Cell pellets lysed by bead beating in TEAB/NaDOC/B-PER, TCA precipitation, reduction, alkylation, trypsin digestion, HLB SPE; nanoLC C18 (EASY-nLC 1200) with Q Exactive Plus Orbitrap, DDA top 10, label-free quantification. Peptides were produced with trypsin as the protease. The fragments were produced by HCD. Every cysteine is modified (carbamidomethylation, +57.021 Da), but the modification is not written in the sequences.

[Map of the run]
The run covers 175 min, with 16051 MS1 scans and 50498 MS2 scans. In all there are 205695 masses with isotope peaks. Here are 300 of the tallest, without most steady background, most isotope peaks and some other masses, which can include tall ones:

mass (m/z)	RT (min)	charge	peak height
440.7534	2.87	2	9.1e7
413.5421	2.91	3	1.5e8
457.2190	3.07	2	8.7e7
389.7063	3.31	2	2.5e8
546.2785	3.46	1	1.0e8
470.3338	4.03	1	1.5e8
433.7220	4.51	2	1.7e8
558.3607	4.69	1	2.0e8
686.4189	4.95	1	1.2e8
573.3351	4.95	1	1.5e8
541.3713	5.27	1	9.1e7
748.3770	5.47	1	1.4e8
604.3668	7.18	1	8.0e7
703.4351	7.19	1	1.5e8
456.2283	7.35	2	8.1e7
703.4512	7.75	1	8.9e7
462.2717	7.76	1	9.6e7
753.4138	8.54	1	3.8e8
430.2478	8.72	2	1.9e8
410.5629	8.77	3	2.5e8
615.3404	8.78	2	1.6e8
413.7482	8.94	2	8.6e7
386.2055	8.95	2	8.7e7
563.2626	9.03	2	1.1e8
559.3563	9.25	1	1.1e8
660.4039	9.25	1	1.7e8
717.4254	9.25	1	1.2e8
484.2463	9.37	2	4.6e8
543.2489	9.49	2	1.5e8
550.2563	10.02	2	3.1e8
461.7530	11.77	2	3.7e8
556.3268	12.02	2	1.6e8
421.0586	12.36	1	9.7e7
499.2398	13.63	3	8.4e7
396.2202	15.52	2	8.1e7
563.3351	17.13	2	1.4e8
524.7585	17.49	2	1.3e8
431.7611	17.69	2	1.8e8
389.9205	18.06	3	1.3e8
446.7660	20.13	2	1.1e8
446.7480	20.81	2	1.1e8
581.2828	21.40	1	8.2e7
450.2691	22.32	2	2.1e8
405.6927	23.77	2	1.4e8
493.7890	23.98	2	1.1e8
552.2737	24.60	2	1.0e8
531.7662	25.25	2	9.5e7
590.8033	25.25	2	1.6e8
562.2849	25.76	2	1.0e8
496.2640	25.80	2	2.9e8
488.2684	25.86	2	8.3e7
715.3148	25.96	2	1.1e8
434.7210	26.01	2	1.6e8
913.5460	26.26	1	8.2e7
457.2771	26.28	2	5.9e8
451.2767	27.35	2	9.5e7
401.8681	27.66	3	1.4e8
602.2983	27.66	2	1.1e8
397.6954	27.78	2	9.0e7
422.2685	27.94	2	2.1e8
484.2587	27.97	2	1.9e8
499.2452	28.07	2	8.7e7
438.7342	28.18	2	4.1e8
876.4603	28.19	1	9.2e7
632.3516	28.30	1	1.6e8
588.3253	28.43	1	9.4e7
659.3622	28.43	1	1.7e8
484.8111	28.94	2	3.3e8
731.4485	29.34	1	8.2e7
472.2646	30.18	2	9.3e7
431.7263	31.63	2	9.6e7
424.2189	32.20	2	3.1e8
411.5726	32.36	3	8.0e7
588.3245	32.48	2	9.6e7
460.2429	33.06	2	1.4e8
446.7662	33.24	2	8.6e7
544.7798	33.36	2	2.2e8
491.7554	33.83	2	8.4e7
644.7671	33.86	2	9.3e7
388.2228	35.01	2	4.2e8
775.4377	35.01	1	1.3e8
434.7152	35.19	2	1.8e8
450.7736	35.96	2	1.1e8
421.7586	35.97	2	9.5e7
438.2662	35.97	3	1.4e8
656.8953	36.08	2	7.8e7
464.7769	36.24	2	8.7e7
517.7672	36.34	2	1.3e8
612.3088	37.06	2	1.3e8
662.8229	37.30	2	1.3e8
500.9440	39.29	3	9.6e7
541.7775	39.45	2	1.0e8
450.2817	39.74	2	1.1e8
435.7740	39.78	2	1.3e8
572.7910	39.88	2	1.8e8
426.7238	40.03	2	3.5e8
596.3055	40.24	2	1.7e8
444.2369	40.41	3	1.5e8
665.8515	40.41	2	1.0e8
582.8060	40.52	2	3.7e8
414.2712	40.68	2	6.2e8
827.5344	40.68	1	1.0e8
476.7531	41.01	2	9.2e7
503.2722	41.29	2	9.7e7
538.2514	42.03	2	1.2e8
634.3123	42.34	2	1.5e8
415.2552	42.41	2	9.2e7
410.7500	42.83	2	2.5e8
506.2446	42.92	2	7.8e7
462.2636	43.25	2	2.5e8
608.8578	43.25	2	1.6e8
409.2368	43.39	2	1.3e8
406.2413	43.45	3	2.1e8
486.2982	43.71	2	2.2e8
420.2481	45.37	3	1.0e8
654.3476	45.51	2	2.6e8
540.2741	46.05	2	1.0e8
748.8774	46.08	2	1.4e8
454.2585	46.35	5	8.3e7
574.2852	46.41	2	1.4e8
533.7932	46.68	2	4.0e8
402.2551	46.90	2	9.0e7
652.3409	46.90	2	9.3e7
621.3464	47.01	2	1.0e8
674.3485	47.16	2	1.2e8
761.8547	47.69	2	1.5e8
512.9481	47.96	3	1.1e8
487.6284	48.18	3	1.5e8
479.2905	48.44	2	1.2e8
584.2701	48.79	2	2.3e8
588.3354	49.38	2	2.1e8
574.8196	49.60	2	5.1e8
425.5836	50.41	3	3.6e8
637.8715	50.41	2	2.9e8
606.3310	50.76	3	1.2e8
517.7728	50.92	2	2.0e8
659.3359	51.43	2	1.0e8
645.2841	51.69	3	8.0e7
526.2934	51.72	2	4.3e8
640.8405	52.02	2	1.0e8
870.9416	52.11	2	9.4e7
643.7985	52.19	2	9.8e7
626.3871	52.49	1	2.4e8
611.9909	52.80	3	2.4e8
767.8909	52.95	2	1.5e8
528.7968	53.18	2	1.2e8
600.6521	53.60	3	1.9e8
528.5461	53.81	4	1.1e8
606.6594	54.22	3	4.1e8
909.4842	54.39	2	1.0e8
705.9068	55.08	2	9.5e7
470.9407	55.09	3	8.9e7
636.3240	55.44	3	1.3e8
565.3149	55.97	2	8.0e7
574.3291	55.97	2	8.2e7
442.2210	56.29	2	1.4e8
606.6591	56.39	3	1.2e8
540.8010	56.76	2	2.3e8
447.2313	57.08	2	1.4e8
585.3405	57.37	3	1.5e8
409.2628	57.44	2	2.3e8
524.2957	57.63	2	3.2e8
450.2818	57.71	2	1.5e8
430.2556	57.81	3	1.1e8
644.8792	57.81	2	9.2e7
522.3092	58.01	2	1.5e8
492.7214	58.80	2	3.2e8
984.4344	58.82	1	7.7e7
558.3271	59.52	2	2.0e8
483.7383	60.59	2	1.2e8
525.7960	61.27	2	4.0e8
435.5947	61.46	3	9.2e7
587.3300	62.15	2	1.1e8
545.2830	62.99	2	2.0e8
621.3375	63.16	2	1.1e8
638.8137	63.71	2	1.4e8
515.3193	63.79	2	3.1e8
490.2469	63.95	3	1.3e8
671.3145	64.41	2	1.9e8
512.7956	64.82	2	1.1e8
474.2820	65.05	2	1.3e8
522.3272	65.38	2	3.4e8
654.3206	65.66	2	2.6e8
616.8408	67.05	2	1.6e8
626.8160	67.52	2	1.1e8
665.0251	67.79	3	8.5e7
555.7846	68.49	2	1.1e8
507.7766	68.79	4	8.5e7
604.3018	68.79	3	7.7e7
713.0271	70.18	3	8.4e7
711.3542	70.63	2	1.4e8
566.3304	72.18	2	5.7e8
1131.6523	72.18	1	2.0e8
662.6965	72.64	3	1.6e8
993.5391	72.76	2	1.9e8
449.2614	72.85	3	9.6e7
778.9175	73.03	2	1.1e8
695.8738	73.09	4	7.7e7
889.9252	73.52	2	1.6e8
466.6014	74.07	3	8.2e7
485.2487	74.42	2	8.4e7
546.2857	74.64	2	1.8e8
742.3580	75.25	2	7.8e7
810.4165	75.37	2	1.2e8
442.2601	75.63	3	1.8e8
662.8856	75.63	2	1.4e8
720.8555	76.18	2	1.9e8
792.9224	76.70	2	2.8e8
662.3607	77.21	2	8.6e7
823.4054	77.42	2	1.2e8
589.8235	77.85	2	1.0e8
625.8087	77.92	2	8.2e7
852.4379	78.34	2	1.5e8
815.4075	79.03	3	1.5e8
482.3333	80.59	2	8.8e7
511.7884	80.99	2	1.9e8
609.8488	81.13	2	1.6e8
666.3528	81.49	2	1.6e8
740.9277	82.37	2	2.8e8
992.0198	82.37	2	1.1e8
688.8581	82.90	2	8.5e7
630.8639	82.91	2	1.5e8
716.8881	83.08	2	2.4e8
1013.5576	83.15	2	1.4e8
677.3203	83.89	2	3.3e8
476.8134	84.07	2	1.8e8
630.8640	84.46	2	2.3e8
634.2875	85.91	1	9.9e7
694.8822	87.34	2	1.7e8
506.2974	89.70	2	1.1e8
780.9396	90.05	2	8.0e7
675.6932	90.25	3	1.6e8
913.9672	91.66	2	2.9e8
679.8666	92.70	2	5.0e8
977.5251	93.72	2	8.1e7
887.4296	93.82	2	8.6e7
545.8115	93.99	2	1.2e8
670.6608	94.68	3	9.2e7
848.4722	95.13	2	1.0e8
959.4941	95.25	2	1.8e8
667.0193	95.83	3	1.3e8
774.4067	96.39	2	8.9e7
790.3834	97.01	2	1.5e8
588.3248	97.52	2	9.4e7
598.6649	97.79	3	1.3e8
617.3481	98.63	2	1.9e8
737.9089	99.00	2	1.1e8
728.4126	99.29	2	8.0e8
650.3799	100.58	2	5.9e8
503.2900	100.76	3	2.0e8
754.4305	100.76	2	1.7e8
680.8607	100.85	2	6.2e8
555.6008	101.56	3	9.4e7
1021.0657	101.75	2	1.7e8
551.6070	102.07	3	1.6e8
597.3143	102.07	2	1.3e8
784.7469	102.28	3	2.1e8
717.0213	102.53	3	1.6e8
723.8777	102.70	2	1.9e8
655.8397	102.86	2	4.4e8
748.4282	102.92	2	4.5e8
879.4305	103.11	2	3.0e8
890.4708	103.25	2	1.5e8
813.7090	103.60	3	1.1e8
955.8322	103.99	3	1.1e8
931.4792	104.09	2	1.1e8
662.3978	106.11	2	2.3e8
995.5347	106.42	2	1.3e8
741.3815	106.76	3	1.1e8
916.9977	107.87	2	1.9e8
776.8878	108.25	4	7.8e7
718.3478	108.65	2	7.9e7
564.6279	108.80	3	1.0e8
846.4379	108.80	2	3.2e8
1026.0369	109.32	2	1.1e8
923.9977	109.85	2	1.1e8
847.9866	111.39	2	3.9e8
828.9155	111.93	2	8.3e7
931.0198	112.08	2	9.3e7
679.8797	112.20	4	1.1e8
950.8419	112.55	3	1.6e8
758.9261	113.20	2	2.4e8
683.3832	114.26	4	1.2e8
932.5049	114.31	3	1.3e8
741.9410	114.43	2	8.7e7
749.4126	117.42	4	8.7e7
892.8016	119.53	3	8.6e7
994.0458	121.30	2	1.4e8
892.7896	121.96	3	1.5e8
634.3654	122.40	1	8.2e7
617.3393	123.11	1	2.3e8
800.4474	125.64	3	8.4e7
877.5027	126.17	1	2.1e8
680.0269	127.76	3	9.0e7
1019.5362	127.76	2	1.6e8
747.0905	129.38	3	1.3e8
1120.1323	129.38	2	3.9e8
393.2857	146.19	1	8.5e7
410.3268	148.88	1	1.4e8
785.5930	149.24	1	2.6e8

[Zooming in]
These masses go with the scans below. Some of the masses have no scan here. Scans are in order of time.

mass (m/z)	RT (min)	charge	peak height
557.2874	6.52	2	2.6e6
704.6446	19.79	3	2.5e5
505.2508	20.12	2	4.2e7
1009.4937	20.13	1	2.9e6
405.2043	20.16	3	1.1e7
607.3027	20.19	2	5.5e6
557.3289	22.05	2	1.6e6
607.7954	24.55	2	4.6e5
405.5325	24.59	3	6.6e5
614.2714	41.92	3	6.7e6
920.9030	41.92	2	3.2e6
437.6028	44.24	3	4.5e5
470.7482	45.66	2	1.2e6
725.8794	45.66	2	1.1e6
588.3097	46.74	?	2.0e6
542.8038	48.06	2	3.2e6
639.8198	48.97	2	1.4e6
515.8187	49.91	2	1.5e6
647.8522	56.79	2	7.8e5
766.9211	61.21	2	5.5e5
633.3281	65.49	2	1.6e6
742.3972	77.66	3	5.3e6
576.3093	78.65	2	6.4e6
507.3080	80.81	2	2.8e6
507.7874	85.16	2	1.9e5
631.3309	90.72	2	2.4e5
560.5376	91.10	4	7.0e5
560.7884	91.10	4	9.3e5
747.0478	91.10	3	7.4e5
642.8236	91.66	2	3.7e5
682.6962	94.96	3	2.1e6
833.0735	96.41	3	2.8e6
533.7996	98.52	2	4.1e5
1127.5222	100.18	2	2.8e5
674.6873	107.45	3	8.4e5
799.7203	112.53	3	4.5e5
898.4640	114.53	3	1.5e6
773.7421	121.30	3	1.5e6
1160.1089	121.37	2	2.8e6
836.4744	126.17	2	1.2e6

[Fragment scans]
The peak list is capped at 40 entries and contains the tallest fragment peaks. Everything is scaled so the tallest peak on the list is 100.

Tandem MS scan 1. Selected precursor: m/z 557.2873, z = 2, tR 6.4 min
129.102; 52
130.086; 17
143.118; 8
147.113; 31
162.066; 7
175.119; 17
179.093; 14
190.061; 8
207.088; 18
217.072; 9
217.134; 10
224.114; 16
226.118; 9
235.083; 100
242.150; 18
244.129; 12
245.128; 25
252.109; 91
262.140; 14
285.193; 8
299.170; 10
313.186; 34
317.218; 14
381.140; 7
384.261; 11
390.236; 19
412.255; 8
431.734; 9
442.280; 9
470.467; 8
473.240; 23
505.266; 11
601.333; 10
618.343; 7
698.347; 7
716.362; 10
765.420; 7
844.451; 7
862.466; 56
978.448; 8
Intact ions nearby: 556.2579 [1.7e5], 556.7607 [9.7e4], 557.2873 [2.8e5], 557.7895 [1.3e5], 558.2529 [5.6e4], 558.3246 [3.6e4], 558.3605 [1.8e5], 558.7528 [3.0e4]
Proposed sequence: NHPFIDKDK
Match confidence: 0.99
Annotation: [(129.102, "y1-H2O"), (130.086, "y1-NH3"), (147.113, "y1"), (217.134, "internal PF-CO"), (224.114, "a2"), (235.083, "b2-NH3"), (244.129, "y2-H2O"), (245.128, "internal PF"), (252.109, "b2"), (262.140, "y2"), (390.236, "y3"), (431.734, "y7 2+"), (473.240, "internal PFID"), (505.266, "y4"), (601.333, "internal PFIDK"), (618.343, "y5"), (716.362, "internal PFIDKD"), (765.420, "y6"), (844.451, "y7-H2O"), (862.466, "y7")]

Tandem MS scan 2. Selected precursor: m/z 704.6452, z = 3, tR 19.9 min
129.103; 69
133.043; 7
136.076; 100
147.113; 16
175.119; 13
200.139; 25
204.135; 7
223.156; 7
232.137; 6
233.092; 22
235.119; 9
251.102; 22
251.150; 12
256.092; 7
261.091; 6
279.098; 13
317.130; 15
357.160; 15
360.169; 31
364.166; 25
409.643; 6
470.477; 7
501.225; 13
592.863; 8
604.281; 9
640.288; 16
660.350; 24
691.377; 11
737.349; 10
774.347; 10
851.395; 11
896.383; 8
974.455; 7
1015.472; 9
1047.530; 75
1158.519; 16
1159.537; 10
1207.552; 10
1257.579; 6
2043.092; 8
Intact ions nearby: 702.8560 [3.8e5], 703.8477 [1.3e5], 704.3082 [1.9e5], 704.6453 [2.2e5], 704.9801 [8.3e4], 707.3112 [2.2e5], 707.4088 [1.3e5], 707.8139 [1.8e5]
Proposed sequence: YDGNTSPHSHIQCLHCGK picked at isotope +1
Match confidence: 0.90
Annotation: [(129.103, "y1-H2O"), (133.043, "imm C(cam)"), (136.076, "imm Y"), (147.113, "y1"), (204.135, "y2"), (251.102, "a2"), (261.091, "b2-H2O"), (279.098, "b2"), (364.166, "y3"), (501.225, "y4"), (737.349, "y12 2+"), (774.347, "y6"), (1015.472, "y8")]

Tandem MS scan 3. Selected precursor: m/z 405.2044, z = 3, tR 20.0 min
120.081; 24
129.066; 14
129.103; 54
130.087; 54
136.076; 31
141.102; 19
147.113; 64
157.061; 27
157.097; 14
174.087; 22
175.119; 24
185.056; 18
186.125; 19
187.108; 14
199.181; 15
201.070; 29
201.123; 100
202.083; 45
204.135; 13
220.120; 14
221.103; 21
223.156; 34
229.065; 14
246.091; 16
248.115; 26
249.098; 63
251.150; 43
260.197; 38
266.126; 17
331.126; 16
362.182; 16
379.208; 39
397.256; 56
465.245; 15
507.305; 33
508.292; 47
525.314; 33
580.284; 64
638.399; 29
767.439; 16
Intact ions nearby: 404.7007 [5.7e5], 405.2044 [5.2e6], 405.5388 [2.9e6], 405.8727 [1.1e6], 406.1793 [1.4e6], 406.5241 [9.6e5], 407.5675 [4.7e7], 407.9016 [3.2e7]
Proposed sequence: MNSNEIQHIK
Match confidence: 0.99
Annotation: [(129.103, "y1-H2O"), (130.087, "y1-NH3"), (147.113, "y1"), (229.065, "b2-NH3"), (246.091, "b2"), (260.197, "y2"), (331.126, "internal SNE"), (379.208, "internal IQH"), (397.256, "y3"), (507.305, "y4-H2O"), (508.292, "y4-NH3"), (525.314, "y4"), (638.399, "y5"), (767.439, "y6")]

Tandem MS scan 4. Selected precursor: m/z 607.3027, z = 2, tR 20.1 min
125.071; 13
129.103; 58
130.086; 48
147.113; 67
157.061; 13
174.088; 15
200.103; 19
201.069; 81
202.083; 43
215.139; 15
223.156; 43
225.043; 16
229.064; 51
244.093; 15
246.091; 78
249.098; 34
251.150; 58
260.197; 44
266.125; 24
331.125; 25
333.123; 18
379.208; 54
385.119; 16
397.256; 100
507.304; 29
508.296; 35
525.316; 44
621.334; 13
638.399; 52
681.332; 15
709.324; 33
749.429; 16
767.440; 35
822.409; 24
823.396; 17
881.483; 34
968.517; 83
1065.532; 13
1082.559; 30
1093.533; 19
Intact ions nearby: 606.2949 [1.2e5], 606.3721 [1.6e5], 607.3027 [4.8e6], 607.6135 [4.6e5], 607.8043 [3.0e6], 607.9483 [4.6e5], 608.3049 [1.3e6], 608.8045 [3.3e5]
Same neutral mass as scan 3, at another charge and at about the same time. Recurring here: that scan's b2, y1, y2, y3, y4, y5 and y6.
Proposed sequence: MNSNEIQHIK
Match confidence: 0.99
Annotation: [(129.103, "y1-H2O"), (130.086, "y1-NH3"), (147.113, "y1"), (174.088, "internal NS-CO"), (202.083, "internal NS"), (223.156, "internal HI-CO"), (229.064, "b2-NH3"), (244.093, "internal NE"), (246.091, "b2"), (251.150, "internal HI"), (260.197, "y2"), (266.125, "internal QH"), (331.125, "internal SNE"), (333.123, "b3"), (379.208, "internal IQH"), (397.256, "y3"), (507.304, "y4-H2O"), (525.316, "y4"), (638.399, "y5"), (749.429, "y6-H2O"), (767.440, "y6"), (881.483, "y7"), (968.517, "y8"), (1065.532, "y9-NH3"), (1082.559, "y9")]

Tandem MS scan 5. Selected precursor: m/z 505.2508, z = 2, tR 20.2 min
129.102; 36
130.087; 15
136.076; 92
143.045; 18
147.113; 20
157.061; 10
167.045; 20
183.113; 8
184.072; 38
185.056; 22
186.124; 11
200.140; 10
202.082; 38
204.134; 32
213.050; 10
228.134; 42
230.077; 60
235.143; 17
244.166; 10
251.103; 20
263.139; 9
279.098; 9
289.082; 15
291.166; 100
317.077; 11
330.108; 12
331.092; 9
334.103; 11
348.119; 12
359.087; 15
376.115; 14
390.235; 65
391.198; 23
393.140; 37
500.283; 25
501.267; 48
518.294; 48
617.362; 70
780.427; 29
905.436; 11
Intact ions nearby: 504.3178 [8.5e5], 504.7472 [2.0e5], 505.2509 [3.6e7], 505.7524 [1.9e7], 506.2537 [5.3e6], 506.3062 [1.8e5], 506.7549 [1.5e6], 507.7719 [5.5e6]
Proposed sequence: NDYVQVSGK
Match confidence: 0.99
Annotation: [(129.102, "y1-H2O"), (130.087, "y1-NH3"), (136.076, "imm Y"), (147.113, "y1"), (186.124, "y2-H2O"), (200.140, "internal VQ-CO"), (202.082, "a2"), (204.134, "y2"), (213.050, "b2-NH3"), (228.134, "internal VQ"), (230.077, "b2"), (235.143, "internal YV-CO"), (251.103, "internal DY-CO"), (263.139, "internal YV"), (279.098, "internal DY"), (291.166, "y3"), (376.115, "b3-NH3"), (390.235, "y4"), (391.198, "internal YVQ"), (393.140, "b3"), (500.283, "y5-H2O"), (501.267, "y5-NH3"), (518.294, "y5"), (617.362, "y6"), (780.427, "y7")]

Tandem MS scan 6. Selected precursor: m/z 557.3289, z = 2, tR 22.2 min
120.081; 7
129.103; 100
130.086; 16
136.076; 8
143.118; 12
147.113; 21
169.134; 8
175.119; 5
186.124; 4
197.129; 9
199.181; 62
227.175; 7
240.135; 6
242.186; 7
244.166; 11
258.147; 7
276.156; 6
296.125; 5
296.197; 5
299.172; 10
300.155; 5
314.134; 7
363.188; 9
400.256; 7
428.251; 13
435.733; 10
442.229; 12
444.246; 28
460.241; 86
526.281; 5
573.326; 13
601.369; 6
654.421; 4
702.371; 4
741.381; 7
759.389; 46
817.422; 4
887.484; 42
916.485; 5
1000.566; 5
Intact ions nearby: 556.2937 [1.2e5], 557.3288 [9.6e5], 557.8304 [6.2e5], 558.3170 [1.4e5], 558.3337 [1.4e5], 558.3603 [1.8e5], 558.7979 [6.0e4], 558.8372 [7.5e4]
Proposed sequence: IIKGEIPSEK
Match confidence: 0.99
Annotation: [(129.103, "y1-H2O"), (130.086, "y1-NH3"), (147.113, "y1"), (186.124, "internal KG"), (199.181, "a2"), (227.175, "b2"), (242.186, "internal IK"), (258.147, "y2-H2O"), (276.156, "y2"), (296.125, "internal PSE-H2O"), (300.155, "internal GEI"), (314.134, "internal PSE"), (363.188, "y3"), (428.251, "internal IKGE"), (435.733, "y8-NH3 2+"), (442.229, "y4-H2O"), (444.246, "y8 2+"), (460.241, "y4"), (573.326, "y5"), (654.421, "b6"), (702.371, "y6"), (741.381, "y7-H2O"), (759.389, "y7"), (887.484, "y8"), (1000.566, "y9")]

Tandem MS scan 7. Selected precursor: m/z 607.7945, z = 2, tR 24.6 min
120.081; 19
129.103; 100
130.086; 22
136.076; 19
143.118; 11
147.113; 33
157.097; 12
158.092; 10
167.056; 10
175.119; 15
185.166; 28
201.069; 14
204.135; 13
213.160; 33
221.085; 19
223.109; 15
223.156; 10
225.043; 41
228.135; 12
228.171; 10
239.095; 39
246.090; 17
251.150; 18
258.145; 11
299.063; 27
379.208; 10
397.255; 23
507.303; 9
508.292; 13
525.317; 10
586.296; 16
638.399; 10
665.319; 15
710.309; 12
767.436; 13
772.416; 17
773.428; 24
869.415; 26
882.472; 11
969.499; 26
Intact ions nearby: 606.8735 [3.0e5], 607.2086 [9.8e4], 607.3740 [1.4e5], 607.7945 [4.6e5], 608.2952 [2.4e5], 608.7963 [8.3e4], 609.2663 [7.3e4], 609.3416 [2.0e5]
Against scan 3, this peptide measures about 0.98 Da heavier. Recurring here: scan 3's b2, y1, y3, y4, y5 and y6.
Proposed sequence: MNSN[Deamidated]EIQHIK
Match confidence: 0.99
Annotation: [(129.103, "y1-H2O"), (130.086, "y1-NH3"), (147.113, "y1"), (246.090, "b2"), (379.208, "internal IQH"), (397.255, "y3"), (507.303, "y4-H2O"), (508.292, "y4-NH3"), (525.317, "y4"), (638.399, "y5"), (767.436, "y6"), (882.472, "y7"), (969.499, "y8")]

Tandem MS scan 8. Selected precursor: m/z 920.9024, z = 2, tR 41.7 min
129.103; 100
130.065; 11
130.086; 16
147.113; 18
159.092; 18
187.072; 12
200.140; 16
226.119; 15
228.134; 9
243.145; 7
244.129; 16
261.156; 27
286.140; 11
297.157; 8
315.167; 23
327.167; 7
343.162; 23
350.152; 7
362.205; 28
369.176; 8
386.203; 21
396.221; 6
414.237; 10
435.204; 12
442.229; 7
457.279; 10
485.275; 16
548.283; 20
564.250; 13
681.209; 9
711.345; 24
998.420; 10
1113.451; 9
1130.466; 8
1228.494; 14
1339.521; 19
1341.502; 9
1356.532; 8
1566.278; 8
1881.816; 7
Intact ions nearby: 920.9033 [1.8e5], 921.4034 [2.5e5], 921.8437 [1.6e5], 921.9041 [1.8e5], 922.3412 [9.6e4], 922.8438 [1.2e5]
Proposed sequence: AKDAVQDDDGDYWTNK
Match confidence: 0.99
Annotation: [(129.103, "y1-H2O"), (130.086, "y1-NH3"), (147.113, "y1"), (159.092, "imm W"), (187.072, "internal DA"), (200.140, "b2"), (228.134, "internal VQ"), (243.145, "y2-H2O"), (244.129, "y2-NH3"), (261.156, "y2"), (286.140, "internal DAV"), (297.157, "b3-H2O"), (315.167, "b3"), (343.162, "internal VQD"), (350.152, "internal YW"), (362.205, "y3"), (369.176, "b4-NH3"), (386.203, "b4"), (414.237, "internal KDAV"), (457.279, "a5"), (485.275, "b5"), (548.283, "y4"), (711.345, "y5"), (998.420, "y8"), (1113.451, "y9"), (1130.466, "b11"), (1339.521, "y11-NH3"), (1356.532, "y11")]

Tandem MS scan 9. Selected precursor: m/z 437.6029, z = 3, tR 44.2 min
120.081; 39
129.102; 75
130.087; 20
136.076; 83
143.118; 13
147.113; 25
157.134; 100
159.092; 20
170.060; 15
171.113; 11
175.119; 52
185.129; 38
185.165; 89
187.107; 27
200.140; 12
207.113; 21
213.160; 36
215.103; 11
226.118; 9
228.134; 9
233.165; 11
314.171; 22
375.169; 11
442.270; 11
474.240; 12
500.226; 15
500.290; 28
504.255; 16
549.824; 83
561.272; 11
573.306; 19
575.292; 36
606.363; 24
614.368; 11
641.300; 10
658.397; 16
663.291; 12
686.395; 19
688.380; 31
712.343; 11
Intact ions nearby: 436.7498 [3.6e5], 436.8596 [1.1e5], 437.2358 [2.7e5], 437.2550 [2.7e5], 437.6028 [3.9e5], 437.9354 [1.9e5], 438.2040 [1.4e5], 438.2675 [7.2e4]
Proposed sequence: VLVANRGEIAIR
Match confidence: 0.85
Annotation: [(175.119, "y1"), (185.165, "a2"), (213.160, "b2"), (314.171, "internal EIA"), (500.290, "y9 2+"), (549.824, "y10 2+"), (606.363, "y11 2+")]

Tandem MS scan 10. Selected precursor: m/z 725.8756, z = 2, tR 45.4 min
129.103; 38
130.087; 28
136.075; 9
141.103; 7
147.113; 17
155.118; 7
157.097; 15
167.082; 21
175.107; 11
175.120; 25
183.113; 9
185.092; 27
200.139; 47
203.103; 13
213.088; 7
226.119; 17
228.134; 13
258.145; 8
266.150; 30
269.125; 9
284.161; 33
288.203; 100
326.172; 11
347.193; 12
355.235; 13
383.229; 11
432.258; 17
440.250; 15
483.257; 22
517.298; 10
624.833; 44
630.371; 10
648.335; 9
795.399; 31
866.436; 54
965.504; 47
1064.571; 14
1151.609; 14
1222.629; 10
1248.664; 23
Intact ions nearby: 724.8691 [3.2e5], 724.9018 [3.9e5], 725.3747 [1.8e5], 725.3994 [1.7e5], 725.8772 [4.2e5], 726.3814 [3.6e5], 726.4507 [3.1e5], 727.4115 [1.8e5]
Proposed sequence: TTPSVVAFTDKER
Match confidence: 0.90
Annotation: [(175.107, "a2"), (175.120, "y1"), (185.092, "b2-H2O"), (203.103, "b2"), (258.145, "internal KE"), (266.150, "internal PSV-H2O"), (284.161, "internal PSV"), (383.229, "internal PSVV"), (432.258, "y3"), (483.257, "y8 2+"), (624.833, "y11 2+"), (648.335, "y5"), (795.399, "y6"), (866.436, "y7"), (965.504, "y8"), (1064.571, "y9"), (1151.609, "y10"), (1248.664, "y11")]

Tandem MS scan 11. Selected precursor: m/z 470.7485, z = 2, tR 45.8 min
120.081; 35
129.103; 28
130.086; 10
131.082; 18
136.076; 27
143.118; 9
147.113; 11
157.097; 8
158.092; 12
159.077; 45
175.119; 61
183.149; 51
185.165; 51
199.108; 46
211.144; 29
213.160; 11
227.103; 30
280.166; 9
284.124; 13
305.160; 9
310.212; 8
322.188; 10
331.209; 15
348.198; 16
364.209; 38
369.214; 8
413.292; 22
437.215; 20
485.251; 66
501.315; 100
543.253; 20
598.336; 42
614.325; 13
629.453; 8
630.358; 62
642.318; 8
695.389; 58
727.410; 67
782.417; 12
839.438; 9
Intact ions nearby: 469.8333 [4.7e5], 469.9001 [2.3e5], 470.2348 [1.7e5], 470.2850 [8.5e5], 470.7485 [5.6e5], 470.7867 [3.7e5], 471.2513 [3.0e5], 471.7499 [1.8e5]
Proposed sequence: TGSPIYFR
Match confidence: 0.99
Annotation: [(120.081, "imm F"), (131.082, "a2"), (136.076, "imm Y"), (158.092, "y1-NH3"), (159.077, "b2"), (175.119, "y1"), (305.160, "y2-NH3"), (322.188, "y2"), (348.198, "y5 2+"), (485.251, "y3"), (598.336, "y4"), (695.389, "y5"), (782.417, "y6"), (839.438, "y7")]
Likely interfering peptide: LVPEGIVGR, 2+, precursor 470.28. Ions: b2 213.160, b3 310.212, y3 331.209, y5 501.315, y6 630.358, y7 727.410

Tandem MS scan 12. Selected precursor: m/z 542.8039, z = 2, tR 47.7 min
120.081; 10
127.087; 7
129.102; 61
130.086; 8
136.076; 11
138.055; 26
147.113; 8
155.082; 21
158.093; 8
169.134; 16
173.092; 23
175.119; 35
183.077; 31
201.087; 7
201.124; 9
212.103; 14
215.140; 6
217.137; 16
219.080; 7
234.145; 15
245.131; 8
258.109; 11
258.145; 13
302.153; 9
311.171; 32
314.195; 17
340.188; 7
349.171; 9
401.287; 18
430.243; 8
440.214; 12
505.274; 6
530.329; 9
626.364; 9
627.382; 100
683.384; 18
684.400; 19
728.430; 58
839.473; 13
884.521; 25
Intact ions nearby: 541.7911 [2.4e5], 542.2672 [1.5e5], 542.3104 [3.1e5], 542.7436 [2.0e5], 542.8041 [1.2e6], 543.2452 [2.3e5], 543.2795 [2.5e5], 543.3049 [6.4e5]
Proposed sequence: EAGVTPELIR
Match confidence: 0.99
Annotation: [(158.093, "y1-NH3"), (173.092, "a2"), (175.119, "y1"), (183.077, "b2-H2O"), (201.087, "b2"), (201.124, "internal VT"), (258.109, "b3"), (258.145, "internal GVT"), (314.195, "y5 2+"), (340.188, "internal PEL"), (401.287, "y3"), (440.214, "b5-H2O"), (530.329, "y4"), (627.382, "y5"), (728.430, "y6"), (884.521, "y8")]

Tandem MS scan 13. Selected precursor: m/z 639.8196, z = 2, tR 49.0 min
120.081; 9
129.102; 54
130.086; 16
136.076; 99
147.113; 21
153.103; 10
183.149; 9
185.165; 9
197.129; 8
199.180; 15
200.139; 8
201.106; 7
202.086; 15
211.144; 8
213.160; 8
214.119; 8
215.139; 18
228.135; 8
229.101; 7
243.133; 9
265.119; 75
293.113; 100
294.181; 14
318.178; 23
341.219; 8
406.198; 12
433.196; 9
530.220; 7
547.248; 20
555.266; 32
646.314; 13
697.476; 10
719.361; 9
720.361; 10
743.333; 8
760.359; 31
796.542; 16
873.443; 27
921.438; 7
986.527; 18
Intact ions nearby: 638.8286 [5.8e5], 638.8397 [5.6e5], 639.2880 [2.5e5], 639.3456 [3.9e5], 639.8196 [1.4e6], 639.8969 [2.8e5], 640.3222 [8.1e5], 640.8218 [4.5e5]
Proposed sequence: YEIINVNDGNK
Match confidence: 0.99
Annotation: [(129.102, "y1-H2O"), (130.086, "y1-NH3"), (136.076, "imm Y"), (147.113, "y1"), (200.139, "internal IN-CO"), (214.119, "internal NV"), (215.139, "internal EI-CO"), (228.135, "internal IN"), (243.133, "internal EI"), (265.119, "a2"), (293.113, "b2"), (318.178, "y3"), (341.219, "internal IIN"), (406.198, "b3"), (530.220, "y5-NH3"), (547.248, "y5"), (646.314, "y6"), (743.333, "y7-NH3"), (760.359, "y7"), (873.443, "y8"), (986.527, "y9")]

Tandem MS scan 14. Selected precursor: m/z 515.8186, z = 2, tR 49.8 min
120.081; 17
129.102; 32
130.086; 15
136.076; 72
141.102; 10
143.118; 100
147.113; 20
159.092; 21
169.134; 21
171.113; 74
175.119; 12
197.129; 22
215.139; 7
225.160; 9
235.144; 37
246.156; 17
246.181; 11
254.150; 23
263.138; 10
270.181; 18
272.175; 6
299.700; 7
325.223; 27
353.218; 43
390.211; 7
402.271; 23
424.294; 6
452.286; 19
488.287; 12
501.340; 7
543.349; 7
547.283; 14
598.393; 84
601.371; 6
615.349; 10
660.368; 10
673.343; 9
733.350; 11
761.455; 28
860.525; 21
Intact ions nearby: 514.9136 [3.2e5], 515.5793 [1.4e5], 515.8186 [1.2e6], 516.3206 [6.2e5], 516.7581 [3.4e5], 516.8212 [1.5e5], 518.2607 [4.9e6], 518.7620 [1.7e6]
Proposed sequence: AVVYPVGVVK
Match confidence: 0.99
Annotation: [(129.102, "y1-H2O"), (130.086, "y1-NH3"), (136.076, "imm Y"), (143.118, "a2"), (147.113, "y1"), (169.134, "internal PV-CO"), (171.113, "b2"), (197.129, "internal PV"), (235.144, "internal VY-CO"), (246.181, "y2"), (254.150, "internal PVG"), (263.138, "internal VY"), (270.181, "b3"), (299.700, "y6 2+"), (353.218, "internal PVGV"), (402.271, "y4"), (452.286, "internal PVGVV"), (501.340, "y5"), (598.393, "y6"), (761.455, "y7"), (860.525, "y8")]

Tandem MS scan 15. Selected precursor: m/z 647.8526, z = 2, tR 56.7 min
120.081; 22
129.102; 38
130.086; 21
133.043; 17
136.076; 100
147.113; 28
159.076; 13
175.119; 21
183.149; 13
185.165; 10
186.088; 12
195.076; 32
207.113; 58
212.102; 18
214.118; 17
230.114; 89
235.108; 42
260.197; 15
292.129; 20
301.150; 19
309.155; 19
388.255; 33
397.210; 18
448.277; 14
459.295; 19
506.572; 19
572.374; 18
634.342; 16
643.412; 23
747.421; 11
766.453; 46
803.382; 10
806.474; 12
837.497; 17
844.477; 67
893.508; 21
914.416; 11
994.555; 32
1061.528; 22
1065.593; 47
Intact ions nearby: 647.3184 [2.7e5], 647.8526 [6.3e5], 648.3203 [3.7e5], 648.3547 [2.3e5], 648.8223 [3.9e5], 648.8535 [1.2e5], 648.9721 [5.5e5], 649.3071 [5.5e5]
Proposed sequence: TQATSYALAGALK
Match confidence: 0.99
Annotation: [(129.102, "y1-H2O"), (130.086, "y1-NH3"), (136.076, "imm Y"), (147.113, "y1"), (207.113, "internal YA-CO"), (212.102, "b2-H2O"), (230.114, "b2"), (235.108, "internal YA"), (260.197, "y2"), (301.150, "b3"), (388.255, "y4"), (459.295, "y5"), (572.374, "y6"), (643.412, "y7"), (806.474, "y8"), (893.508, "y9"), (994.555, "y10"), (1065.593, "y11")]

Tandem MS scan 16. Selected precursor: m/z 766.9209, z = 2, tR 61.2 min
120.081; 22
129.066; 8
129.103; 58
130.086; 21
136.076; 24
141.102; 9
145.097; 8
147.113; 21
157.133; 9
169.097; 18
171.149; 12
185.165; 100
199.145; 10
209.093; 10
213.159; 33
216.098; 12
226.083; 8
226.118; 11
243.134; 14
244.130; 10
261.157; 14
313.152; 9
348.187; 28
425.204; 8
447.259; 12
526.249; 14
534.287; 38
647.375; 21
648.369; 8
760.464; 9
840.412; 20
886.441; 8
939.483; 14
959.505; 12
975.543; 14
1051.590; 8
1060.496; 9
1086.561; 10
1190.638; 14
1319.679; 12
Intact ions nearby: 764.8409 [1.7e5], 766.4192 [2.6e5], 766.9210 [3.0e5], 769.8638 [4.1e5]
Proposed sequence: VIENTNTLLSVSNK picked at isotope +1
Match confidence: 0.99
Annotation: [(129.103, "y1-H2O"), (130.086, "y1-NH3"), (147.113, "y1"), (185.165, "a2"), (213.159, "b2"), (216.098, "internal NT"), (243.134, "internal IE"), (244.130, "y2-NH3"), (261.157, "y2"), (348.187, "y3"), (447.259, "y4"), (534.287, "y5"), (647.375, "y6"), (760.464, "y7"), (975.543, "y9"), (1190.638, "y11"), (1319.679, "y12")]

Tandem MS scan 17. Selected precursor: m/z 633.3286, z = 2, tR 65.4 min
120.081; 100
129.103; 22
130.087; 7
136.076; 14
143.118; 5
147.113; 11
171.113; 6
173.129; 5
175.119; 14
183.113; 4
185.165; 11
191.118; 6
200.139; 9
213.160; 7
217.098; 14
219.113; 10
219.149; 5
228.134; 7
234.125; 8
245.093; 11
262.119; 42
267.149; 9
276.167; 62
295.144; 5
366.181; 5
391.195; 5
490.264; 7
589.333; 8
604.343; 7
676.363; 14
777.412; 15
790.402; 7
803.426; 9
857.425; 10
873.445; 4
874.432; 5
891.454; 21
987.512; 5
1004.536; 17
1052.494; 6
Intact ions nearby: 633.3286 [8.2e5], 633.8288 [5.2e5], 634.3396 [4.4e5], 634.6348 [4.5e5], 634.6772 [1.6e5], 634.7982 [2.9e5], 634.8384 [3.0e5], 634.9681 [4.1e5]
Proposed sequence: FNLNTSVVDTR
Match confidence: 0.99
Annotation: [(120.081, "imm F"), (175.119, "y1"), (200.139, "internal NL-CO"), (228.134, "internal NL"), (234.125, "a2"), (245.093, "b2-NH3"), (262.119, "b2"), (276.167, "y2"), (391.195, "y3"), (490.264, "y4"), (589.333, "y5"), (676.363, "y6"), (777.412, "y7"), (873.445, "y8-H2O"), (874.432, "y8-NH3"), (891.454, "y8"), (987.512, "y9-NH3"), (1004.536, "y9")]

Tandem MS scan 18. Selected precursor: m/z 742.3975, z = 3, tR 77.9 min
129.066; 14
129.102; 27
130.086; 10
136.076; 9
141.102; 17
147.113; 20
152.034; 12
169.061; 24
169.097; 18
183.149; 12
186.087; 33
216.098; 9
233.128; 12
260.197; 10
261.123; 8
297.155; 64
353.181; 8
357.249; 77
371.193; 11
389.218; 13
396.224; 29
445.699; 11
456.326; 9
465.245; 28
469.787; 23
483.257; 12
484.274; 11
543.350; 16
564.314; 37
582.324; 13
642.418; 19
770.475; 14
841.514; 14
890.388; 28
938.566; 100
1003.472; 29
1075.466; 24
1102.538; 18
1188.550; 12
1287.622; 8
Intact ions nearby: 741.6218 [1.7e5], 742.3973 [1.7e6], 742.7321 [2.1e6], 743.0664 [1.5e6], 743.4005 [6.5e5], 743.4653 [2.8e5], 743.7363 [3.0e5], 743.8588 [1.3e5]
Proposed sequence: GQPYKENEELVPAQVSVPLK
Match confidence: 0.99
Annotation: [(129.102, "y1-H2O"), (130.086, "y1-NH3"), (136.076, "imm Y"), (141.102, "internal PA-CO"), (147.113, "y1"), (169.061, "b2-NH3"), (169.097, "internal PA"), (186.087, "b2"), (233.128, "internal PY-CO"), (260.197, "y2"), (261.123, "internal PY"), (297.155, "internal PAQ"), (357.249, "y3"), (389.218, "internal PYK"), (396.224, "internal VPAQ"), (469.787, "y9 2+"), (483.257, "internal PAQVS"), (543.350, "y5"), (582.324, "internal PAQVSV"), (642.418, "y6"), (770.475, "y7"), (841.514, "y8"), (938.566, "y9"), (1075.466, "b9"), (1188.550, "b10"), (1287.622, "b11")]

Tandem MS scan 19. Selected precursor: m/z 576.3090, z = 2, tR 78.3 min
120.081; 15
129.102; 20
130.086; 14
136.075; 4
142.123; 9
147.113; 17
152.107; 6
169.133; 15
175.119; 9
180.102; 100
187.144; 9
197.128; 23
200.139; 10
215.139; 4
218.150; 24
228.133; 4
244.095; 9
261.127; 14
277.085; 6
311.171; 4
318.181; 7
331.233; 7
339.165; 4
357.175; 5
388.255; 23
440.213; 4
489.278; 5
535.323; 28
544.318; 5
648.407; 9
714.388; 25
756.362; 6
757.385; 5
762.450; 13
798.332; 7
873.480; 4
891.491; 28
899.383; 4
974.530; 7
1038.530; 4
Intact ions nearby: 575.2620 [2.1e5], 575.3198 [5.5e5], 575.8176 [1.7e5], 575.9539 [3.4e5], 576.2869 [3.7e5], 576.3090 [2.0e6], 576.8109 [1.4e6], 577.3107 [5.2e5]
Proposed sequence: LM[Oxidation]ENIFGLAK
Match confidence: 0.99
Annotation: [(120.081, "imm F"), (129.102, "y1-H2O"), (130.086, "y1-NH3"), (147.113, "y1"), (197.128, "b2-CH4SO"), (200.139, "y2-H2O"), (218.150, "y2"), (261.127, "b2"), (318.181, "internal IFG"), (331.233, "y3"), (339.165, "internal ENI-H2O"), (357.175, "internal ENI"), (388.255, "y4"), (440.213, "b4-CH4SO"), (535.323, "y5"), (648.407, "y6"), (757.385, "b7-CH4SO"), (762.450, "y7"), (873.480, "y8-H2O"), (891.491, "y8"), (974.530, "y9-CH4SO"), (1038.530, "y9")]

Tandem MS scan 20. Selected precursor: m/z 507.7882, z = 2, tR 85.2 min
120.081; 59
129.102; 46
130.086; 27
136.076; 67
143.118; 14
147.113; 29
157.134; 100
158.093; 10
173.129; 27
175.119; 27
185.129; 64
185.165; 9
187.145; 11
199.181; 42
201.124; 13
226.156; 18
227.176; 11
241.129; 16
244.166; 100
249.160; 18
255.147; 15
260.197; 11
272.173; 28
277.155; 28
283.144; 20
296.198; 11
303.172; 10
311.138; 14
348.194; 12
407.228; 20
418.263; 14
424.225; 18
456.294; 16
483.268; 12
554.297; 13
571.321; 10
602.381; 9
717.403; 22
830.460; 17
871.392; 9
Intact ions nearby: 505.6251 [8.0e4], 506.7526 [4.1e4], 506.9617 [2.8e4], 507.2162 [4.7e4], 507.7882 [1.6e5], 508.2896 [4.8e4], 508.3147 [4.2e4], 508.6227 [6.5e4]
Proposed sequence: none found

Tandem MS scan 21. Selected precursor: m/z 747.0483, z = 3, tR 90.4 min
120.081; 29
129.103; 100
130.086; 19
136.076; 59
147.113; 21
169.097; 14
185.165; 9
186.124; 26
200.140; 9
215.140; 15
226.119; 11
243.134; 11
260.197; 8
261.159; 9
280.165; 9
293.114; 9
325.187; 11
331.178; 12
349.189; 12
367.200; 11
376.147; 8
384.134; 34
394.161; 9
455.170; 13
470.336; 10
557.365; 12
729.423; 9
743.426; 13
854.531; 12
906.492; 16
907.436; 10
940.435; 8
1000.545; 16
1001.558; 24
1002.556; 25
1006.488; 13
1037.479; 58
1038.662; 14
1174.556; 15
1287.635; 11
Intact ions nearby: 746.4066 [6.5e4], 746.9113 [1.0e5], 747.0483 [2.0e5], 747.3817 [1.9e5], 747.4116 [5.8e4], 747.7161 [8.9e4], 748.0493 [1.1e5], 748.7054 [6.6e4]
Proposed sequence: GKYETIFILHPSLDEEGYK
Match confidence: 0.90
Annotation: [(120.081, "imm F"), (129.103, "y1-H2O"), (130.086, "y1-NH3"), (136.076, "imm Y"), (147.113, "y1"), (169.097, "b2-NH3"), (186.124, "b2"), (215.140, "internal TI"), (261.159, "internal IF"), (293.114, "internal YE"), (331.178, "b3-H2O"), (349.189, "b3"), (367.200, "y3"), (394.161, "internal YET"), (940.435, "y8"), (1037.479, "y9"), (1174.556, "y10"), (1287.635, "y11")]

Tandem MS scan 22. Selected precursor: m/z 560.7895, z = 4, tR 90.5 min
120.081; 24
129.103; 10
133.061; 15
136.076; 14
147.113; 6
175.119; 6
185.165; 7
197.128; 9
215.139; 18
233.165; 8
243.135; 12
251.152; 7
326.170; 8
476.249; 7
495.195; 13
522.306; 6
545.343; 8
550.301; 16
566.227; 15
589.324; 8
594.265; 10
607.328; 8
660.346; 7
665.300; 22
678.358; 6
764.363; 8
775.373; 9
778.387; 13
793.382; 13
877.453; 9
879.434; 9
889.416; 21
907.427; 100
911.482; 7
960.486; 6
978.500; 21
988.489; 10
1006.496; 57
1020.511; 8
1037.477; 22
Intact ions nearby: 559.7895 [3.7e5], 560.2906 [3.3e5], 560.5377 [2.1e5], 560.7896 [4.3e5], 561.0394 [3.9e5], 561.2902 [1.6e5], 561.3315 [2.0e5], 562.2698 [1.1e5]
Proposed sequence: GKYETIFILHPSLDEEGYK picked at isotope +1
Match confidence: 0.30
Other possibilities: TQHPITDELLDQLLANYQK (confidence 0.15)
Annotation for the first candidate: [(120.081, "imm F"), (129.103, "y1-H2O"), (136.076, "imm Y"), (147.113, "y1"), (1037.477, "y9")]

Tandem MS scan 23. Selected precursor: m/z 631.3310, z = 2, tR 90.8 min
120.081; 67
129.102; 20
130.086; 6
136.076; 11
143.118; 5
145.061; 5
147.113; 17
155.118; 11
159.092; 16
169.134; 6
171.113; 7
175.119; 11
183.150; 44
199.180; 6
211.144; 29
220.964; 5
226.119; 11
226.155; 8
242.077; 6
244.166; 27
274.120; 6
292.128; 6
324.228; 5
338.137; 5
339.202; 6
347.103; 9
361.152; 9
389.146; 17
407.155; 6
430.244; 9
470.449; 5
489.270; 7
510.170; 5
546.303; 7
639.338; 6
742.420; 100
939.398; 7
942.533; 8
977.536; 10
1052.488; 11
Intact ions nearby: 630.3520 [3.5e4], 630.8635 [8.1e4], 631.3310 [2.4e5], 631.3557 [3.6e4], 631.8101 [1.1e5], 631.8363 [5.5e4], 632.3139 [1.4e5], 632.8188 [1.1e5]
Proposed sequence: DGFSIPVGISNR
Match confidence: 0.99
Annotation: [(120.081, "imm F"), (143.118, "internal GI-CO"), (145.061, "a2"), (171.113, "internal GI"), (175.119, "y1"), (183.150, "internal IP-CO"), (211.144, "internal IP"), (292.128, "a3"), (389.146, "b4-H2O"), (407.155, "b4"), (489.270, "y4"), (546.303, "y5"), (742.420, "y7"), (942.533, "y9")]

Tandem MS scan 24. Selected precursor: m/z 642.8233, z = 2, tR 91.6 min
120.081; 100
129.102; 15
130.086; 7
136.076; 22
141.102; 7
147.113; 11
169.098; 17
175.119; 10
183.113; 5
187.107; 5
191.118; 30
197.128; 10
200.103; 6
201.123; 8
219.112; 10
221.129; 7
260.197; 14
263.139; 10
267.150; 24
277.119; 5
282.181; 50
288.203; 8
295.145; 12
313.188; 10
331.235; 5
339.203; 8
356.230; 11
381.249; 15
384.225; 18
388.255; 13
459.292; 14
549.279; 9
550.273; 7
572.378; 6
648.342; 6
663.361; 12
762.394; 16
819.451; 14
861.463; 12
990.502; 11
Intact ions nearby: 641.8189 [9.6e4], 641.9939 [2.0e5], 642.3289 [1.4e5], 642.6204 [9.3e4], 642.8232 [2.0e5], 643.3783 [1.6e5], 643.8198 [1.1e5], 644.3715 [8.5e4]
Proposed sequence: FFEVNVMSGVR
Match confidence: 0.99
Annotation: [(120.081, "imm F"), (175.119, "y1"), (267.150, "a2"), (295.145, "b2"), (313.188, "internal VNV"), (549.279, "y5"), (648.342, "y6"), (762.394, "y7"), (861.463, "y8"), (990.502, "y9")]

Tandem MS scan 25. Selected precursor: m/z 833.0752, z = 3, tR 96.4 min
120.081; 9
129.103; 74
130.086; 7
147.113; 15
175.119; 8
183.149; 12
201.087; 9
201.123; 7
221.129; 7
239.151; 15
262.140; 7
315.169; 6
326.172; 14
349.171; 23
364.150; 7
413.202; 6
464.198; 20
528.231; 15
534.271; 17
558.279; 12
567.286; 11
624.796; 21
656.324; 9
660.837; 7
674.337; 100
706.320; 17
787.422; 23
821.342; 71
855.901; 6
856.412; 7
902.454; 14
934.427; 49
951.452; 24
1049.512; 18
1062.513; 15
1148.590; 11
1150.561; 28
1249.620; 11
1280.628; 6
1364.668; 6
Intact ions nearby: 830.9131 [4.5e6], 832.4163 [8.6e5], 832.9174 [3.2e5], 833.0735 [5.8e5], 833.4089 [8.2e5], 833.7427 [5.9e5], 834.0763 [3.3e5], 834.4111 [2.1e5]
Proposed sequence: VRYDGDDLKADVTFDLPIDSDK
Match confidence: 0.99
Annotation: [(120.081, "b2-NH3 2+"), (129.103, "y1-H2O"), (130.086, "y1-NH3"), (147.113, "y1"), (201.123, "internal VT"), (239.151, "b2-NH3"), (262.140, "y2"), (326.172, "internal DLP"), (349.171, "y3"), (364.150, "internal TFD"), (413.202, "internal PIDS"), (464.198, "y4"), (528.231, "internal PIDSD"), (534.271, "b4"), (558.279, "b10-H2O 2+"), (567.286, "b10 2+"), (624.796, "b11 2+"), (656.324, "y6-H2O"), (674.337, "y6"), (706.320, "b6"), (787.422, "y7"), (821.342, "b7"), (855.901, "b15 2+"), (902.454, "y8"), (934.427, "b8"), (1049.512, "y9"), (1062.513, "b9"), (1150.561, "y10"), (1249.620, "y11"), (1364.668, "y12")]

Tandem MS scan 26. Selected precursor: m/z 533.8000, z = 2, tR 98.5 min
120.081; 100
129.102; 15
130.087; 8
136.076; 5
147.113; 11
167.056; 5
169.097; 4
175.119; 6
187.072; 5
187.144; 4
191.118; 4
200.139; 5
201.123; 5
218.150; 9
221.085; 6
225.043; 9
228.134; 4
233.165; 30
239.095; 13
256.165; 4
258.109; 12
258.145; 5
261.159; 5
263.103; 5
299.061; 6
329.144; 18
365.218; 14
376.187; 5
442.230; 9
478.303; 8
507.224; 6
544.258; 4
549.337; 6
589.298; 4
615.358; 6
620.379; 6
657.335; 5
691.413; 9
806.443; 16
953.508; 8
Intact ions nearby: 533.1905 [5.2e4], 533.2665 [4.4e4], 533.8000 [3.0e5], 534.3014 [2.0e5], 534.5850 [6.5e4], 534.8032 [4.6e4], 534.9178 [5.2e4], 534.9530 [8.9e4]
Proposed sequence: IFDAAALFAK
Match confidence: 0.99
Annotation: [(120.081, "imm F"), (129.102, "y1-H2O"), (130.087, "y1-NH3"), (147.113, "y1"), (187.072, "internal DA"), (200.139, "y2-H2O"), (201.123, "y2-NH3"), (218.150, "y2"), (233.165, "a2"), (256.165, "internal AAL"), (258.109, "internal DAA"), (261.159, "b2"), (263.103, "internal FD"), (329.144, "internal DAAA"), (365.218, "y3"), (376.187, "b3"), (478.303, "y4"), (549.337, "y5"), (589.298, "b6"), (620.379, "y6"), (691.413, "y7"), (806.443, "y8"), (953.508, "y9")]

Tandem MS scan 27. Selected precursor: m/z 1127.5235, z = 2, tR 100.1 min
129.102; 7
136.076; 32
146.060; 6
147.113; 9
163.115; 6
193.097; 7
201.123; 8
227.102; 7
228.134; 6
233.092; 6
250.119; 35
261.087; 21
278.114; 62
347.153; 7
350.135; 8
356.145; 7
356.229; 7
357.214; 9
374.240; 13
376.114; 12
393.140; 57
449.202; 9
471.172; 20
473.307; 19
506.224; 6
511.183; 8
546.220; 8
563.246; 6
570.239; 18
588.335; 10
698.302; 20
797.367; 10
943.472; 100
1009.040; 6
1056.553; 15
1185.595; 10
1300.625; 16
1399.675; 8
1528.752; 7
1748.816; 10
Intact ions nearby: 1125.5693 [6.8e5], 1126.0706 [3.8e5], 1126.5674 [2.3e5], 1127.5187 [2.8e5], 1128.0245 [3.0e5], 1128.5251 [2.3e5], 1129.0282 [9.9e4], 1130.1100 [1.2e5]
Proposed sequence: NYDIGYEVDEIPEEDVQVK
Match confidence: 0.99
Annotation: [(129.102, "y1-H2O"), (136.076, "imm Y"), (147.113, "y1"), (227.102, "internal PE"), (228.134, "internal VQ"), (250.119, "a2"), (261.087, "b2-NH3"), (278.114, "b2"), (350.135, "internal GYE"), (356.145, "internal PEE"), (356.229, "y3-H2O"), (357.214, "y3-NH3"), (374.240, "y3"), (376.114, "b3-NH3"), (393.140, "b3"), (449.202, "internal YDIG"), (471.172, "internal PEED"), (473.307, "y4"), (506.224, "b4"), (546.220, "b5-NH3"), (563.246, "b5"), (570.239, "internal PEEDV"), (588.335, "y5"), (698.302, "internal PEEDVQ"), (943.472, "y8"), (1056.553, "y9"), (1185.595, "y10"), (1300.625, "y11"), (1748.816, "y15")]

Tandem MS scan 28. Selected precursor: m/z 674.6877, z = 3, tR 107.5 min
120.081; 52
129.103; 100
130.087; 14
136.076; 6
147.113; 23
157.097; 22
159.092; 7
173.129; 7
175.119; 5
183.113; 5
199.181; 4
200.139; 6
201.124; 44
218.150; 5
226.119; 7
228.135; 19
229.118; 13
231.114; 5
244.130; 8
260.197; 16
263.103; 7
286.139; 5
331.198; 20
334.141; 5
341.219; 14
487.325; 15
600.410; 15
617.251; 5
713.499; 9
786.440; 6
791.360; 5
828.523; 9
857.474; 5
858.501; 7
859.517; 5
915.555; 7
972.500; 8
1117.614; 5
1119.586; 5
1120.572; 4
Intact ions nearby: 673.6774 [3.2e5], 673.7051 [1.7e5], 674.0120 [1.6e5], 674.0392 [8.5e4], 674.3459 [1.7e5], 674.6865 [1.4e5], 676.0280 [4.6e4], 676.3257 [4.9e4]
Proposed sequence: GVEFDKDLDSSDLINIIK picked at isotope +1
Match confidence: 0.99
Annotation: [(120.081, "imm F"), (129.103, "a2"), (130.087, "y1-NH3"), (147.113, "y1"), (157.097, "b2"), (200.139, "internal IN-CO"), (201.124, "internal VE-CO"), (228.135, "internal IN"), (229.118, "internal VE"), (244.130, "internal DK"), (260.197, "y2"), (263.103, "internal FD"), (286.139, "b3"), (341.219, "internal LIN"), (487.325, "y4"), (600.410, "y5"), (713.499, "y6"), (791.360, "b7"), (828.523, "y7"), (915.555, "y8"), (1117.614, "y10")]

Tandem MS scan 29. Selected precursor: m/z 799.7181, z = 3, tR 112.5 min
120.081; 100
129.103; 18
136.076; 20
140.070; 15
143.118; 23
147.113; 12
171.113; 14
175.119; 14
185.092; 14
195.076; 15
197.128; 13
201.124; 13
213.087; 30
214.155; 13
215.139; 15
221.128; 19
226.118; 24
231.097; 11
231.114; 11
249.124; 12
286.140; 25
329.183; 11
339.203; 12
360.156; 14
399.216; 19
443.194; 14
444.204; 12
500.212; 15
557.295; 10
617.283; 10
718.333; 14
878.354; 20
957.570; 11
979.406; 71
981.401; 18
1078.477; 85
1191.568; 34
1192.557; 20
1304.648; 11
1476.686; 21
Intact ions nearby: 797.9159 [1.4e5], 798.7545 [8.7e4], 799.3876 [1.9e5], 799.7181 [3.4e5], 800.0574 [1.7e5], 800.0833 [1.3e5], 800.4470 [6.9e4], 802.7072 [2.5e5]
Proposed sequence: ETFTGLTGIGDLIVTCTSMHSR picked at isotope +1
Match confidence: 0.90
Annotation: [(120.081, "imm F"), (143.118, "internal GL-CO"), (171.113, "internal GL"), (175.119, "y1"), (197.128, "internal LT-H2O"), (201.124, "internal VT"), (213.087, "b2-H2O"), (215.139, "internal LT"), (221.128, "internal TF-CO"), (231.097, "b2"), (231.114, "internal TF-H2O"), (249.124, "internal TF"), (286.140, "internal IGD"), (329.183, "internal GLTG"), (360.156, "b3-H2O"), (399.216, "y3"), (617.283, "y5"), (718.333, "y6"), (878.354, "y7"), (979.406, "y8"), (1078.477, "y9"), (1191.568, "y10"), (1304.648, "y11"), (1476.686, "y13")]

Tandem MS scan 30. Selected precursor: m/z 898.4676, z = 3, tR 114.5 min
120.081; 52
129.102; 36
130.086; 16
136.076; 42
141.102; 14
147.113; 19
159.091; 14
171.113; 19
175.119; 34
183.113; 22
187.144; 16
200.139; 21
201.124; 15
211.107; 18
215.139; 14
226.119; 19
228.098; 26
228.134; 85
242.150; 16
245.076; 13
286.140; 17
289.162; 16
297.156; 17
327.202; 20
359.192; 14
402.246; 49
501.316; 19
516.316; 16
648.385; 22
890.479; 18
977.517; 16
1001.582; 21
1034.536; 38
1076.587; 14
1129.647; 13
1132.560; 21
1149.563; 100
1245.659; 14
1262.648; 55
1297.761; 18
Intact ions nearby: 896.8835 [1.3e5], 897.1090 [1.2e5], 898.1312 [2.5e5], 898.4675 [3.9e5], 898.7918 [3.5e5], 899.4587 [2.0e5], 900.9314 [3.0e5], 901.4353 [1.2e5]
Proposed sequence: LNVTDDSLTISGTLLN[Deamidated]GSNQFVLNR picked at isotope +1
Match confidence: 0.90
Annotation: [(120.081, "imm F"), (175.119, "y1"), (183.113, "internal VT-H2O"), (187.144, "internal LT-CO"), (200.139, "a2"), (201.124, "internal VT"), (211.107, "b2-NH3"), (215.139, "internal LT"), (228.134, "b2"), (286.140, "internal LN[Deamidated]G"), (289.162, "y2"), (327.202, "b3"), (359.192, "internal TISG"), (402.246, "y3"), (501.316, "y4"), (648.385, "y5"), (890.479, "y7"), (977.517, "y8"), (1034.536, "y9"), (1149.563, "y10"), (1262.648, "y11")]

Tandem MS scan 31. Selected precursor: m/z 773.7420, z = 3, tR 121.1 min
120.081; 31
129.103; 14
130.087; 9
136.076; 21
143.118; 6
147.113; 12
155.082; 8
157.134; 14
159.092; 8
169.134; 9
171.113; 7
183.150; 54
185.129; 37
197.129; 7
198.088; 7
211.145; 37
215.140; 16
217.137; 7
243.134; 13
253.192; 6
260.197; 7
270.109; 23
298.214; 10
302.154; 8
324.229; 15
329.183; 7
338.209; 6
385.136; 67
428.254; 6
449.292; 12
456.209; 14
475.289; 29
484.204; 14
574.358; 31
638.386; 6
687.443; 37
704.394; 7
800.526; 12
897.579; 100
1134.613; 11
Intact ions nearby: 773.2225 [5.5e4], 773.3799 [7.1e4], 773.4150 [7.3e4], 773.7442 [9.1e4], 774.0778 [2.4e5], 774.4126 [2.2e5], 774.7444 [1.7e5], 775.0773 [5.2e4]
Proposed sequence: ELLSEYGFPGDDVPIIVGSALK
Match confidence: 0.90
Annotation: [(120.081, "imm F"), (129.103, "y1-H2O"), (130.087, "y1-NH3"), (136.076, "imm Y"), (147.113, "y1"), (155.082, "internal PG"), (157.134, "internal AL-CO"), (169.134, "internal VP-CO"), (183.150, "internal PI-CO"), (185.129, "internal AL"), (197.129, "internal VP"), (211.145, "internal PI"), (215.140, "a2"), (243.134, "b2"), (260.197, "y2"), (270.109, "internal PGD"), (324.229, "internal PII"), (329.183, "internal GSAL"), (338.209, "b3-H2O"), (385.136, "internal PGDD"), (449.292, "y9 2+"), (475.289, "y5"), (484.204, "internal PGDDV"), (574.358, "y6"), (687.443, "y7"), (800.526, "y8"), (897.579, "y9")]

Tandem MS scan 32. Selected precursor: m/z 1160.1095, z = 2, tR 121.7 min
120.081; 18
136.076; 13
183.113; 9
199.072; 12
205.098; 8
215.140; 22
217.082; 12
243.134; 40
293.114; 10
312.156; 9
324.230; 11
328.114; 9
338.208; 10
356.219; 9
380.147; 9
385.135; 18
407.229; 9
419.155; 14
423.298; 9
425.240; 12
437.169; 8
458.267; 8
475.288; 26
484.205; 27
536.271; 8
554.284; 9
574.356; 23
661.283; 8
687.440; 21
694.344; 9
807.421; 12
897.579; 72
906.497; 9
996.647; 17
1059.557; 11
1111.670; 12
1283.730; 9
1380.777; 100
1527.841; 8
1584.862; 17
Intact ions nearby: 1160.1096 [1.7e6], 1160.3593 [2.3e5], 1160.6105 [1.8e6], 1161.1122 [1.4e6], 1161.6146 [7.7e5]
The same neutral mass as scan 31, at another charge. Shared peaks include scan 31's b2, y5, y6, y7 and y9.
Proposed sequence: ELLSEYGFPGDDVPIIVGSALK
Match confidence: 0.99
Annotation: [(120.081, "imm F"), (136.076, "imm Y"), (199.072, "internal SE-H2O"), (205.098, "internal GF"), (215.140, "a2"), (217.082, "internal SE"), (243.134, "b2"), (293.114, "internal EY"), (312.156, "internal DVP"), (324.230, "internal PII"), (338.208, "b3-H2O"), (356.219, "b3"), (380.147, "internal SEY"), (385.135, "internal PGDD"), (423.298, "internal VPII"), (425.240, "b4-H2O"), (437.169, "internal SEYG"), (475.288, "y5"), (484.205, "internal PGDDV"), (554.284, "b5-H2O"), (574.356, "y6"), (687.440, "y7"), (897.579, "y9"), (996.647, "y10"), (1111.670, "y11"), (1283.730, "y13"), (1380.777, "y14"), (1527.841, "y15"), (1584.862, "y16")]

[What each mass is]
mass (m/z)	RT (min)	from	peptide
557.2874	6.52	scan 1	NHPFIDKDK
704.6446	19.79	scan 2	YDGNTSPHSHIQCLHCGK picked at isotope +1
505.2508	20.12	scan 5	NDYVQVSGK
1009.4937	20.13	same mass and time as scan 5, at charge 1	NDYVQVSGK
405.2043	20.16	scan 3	MNSNEIQHIK
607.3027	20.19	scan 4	MNSNEIQHIK
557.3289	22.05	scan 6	IIKGEIPSEK
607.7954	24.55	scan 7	MNSN[Deamidated]EIQHIK
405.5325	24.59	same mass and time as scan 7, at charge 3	MNSN[Deamidated]EIQHIK
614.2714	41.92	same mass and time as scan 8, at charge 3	AKDAVQDDDGDYWTNK
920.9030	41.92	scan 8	AKDAVQDDDGDYWTNK
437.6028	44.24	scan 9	VLVANRGEIAIR
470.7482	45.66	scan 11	TGSPIYFR
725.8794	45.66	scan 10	TTPSVVAFTDKER
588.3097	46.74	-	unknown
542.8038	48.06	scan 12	EAGVTPELIR
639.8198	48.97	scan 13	YEIINVNDGNK
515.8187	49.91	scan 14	AVVYPVGVVK
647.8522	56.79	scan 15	TQATSYALAGALK
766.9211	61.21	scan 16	VIENTNTLLSVSNK picked at isotope +1
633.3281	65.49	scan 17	FNLNTSVVDTR
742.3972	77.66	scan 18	GQPYKENEELVPAQVSVPLK
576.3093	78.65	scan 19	LM[Oxidation]ENIFGLAK
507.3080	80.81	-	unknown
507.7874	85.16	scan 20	unknown
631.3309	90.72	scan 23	DGFSIPVGISNR
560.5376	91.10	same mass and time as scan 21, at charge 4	GKYETIFILHPSLDEEGYK
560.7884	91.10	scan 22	GKYETIFILHPSLDEEGYK picked at isotope +1 (only a guess)
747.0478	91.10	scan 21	GKYETIFILHPSLDEEGYK
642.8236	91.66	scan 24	FFEVNVMSGVR
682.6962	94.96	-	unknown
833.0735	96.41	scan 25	VRYDGDDLKADVTFDLPIDSDK
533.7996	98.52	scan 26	IFDAAALFAK
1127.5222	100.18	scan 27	NYDIGYEVDEIPEEDVQVK
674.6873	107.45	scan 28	GVEFDKDLDSSDLINIIK picked at isotope +1
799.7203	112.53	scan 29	ETFTGLTGIGDLIVTCTSMHSR picked at isotope +1
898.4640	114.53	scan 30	LNVTDDSLTISGTLLN[Deamidated]GSNQFVLNR picked at isotope +1
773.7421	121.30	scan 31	ELLSEYGFPGDDVPIIVGSALK
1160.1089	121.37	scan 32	ELLSEYGFPGDDVPIIVGSALK
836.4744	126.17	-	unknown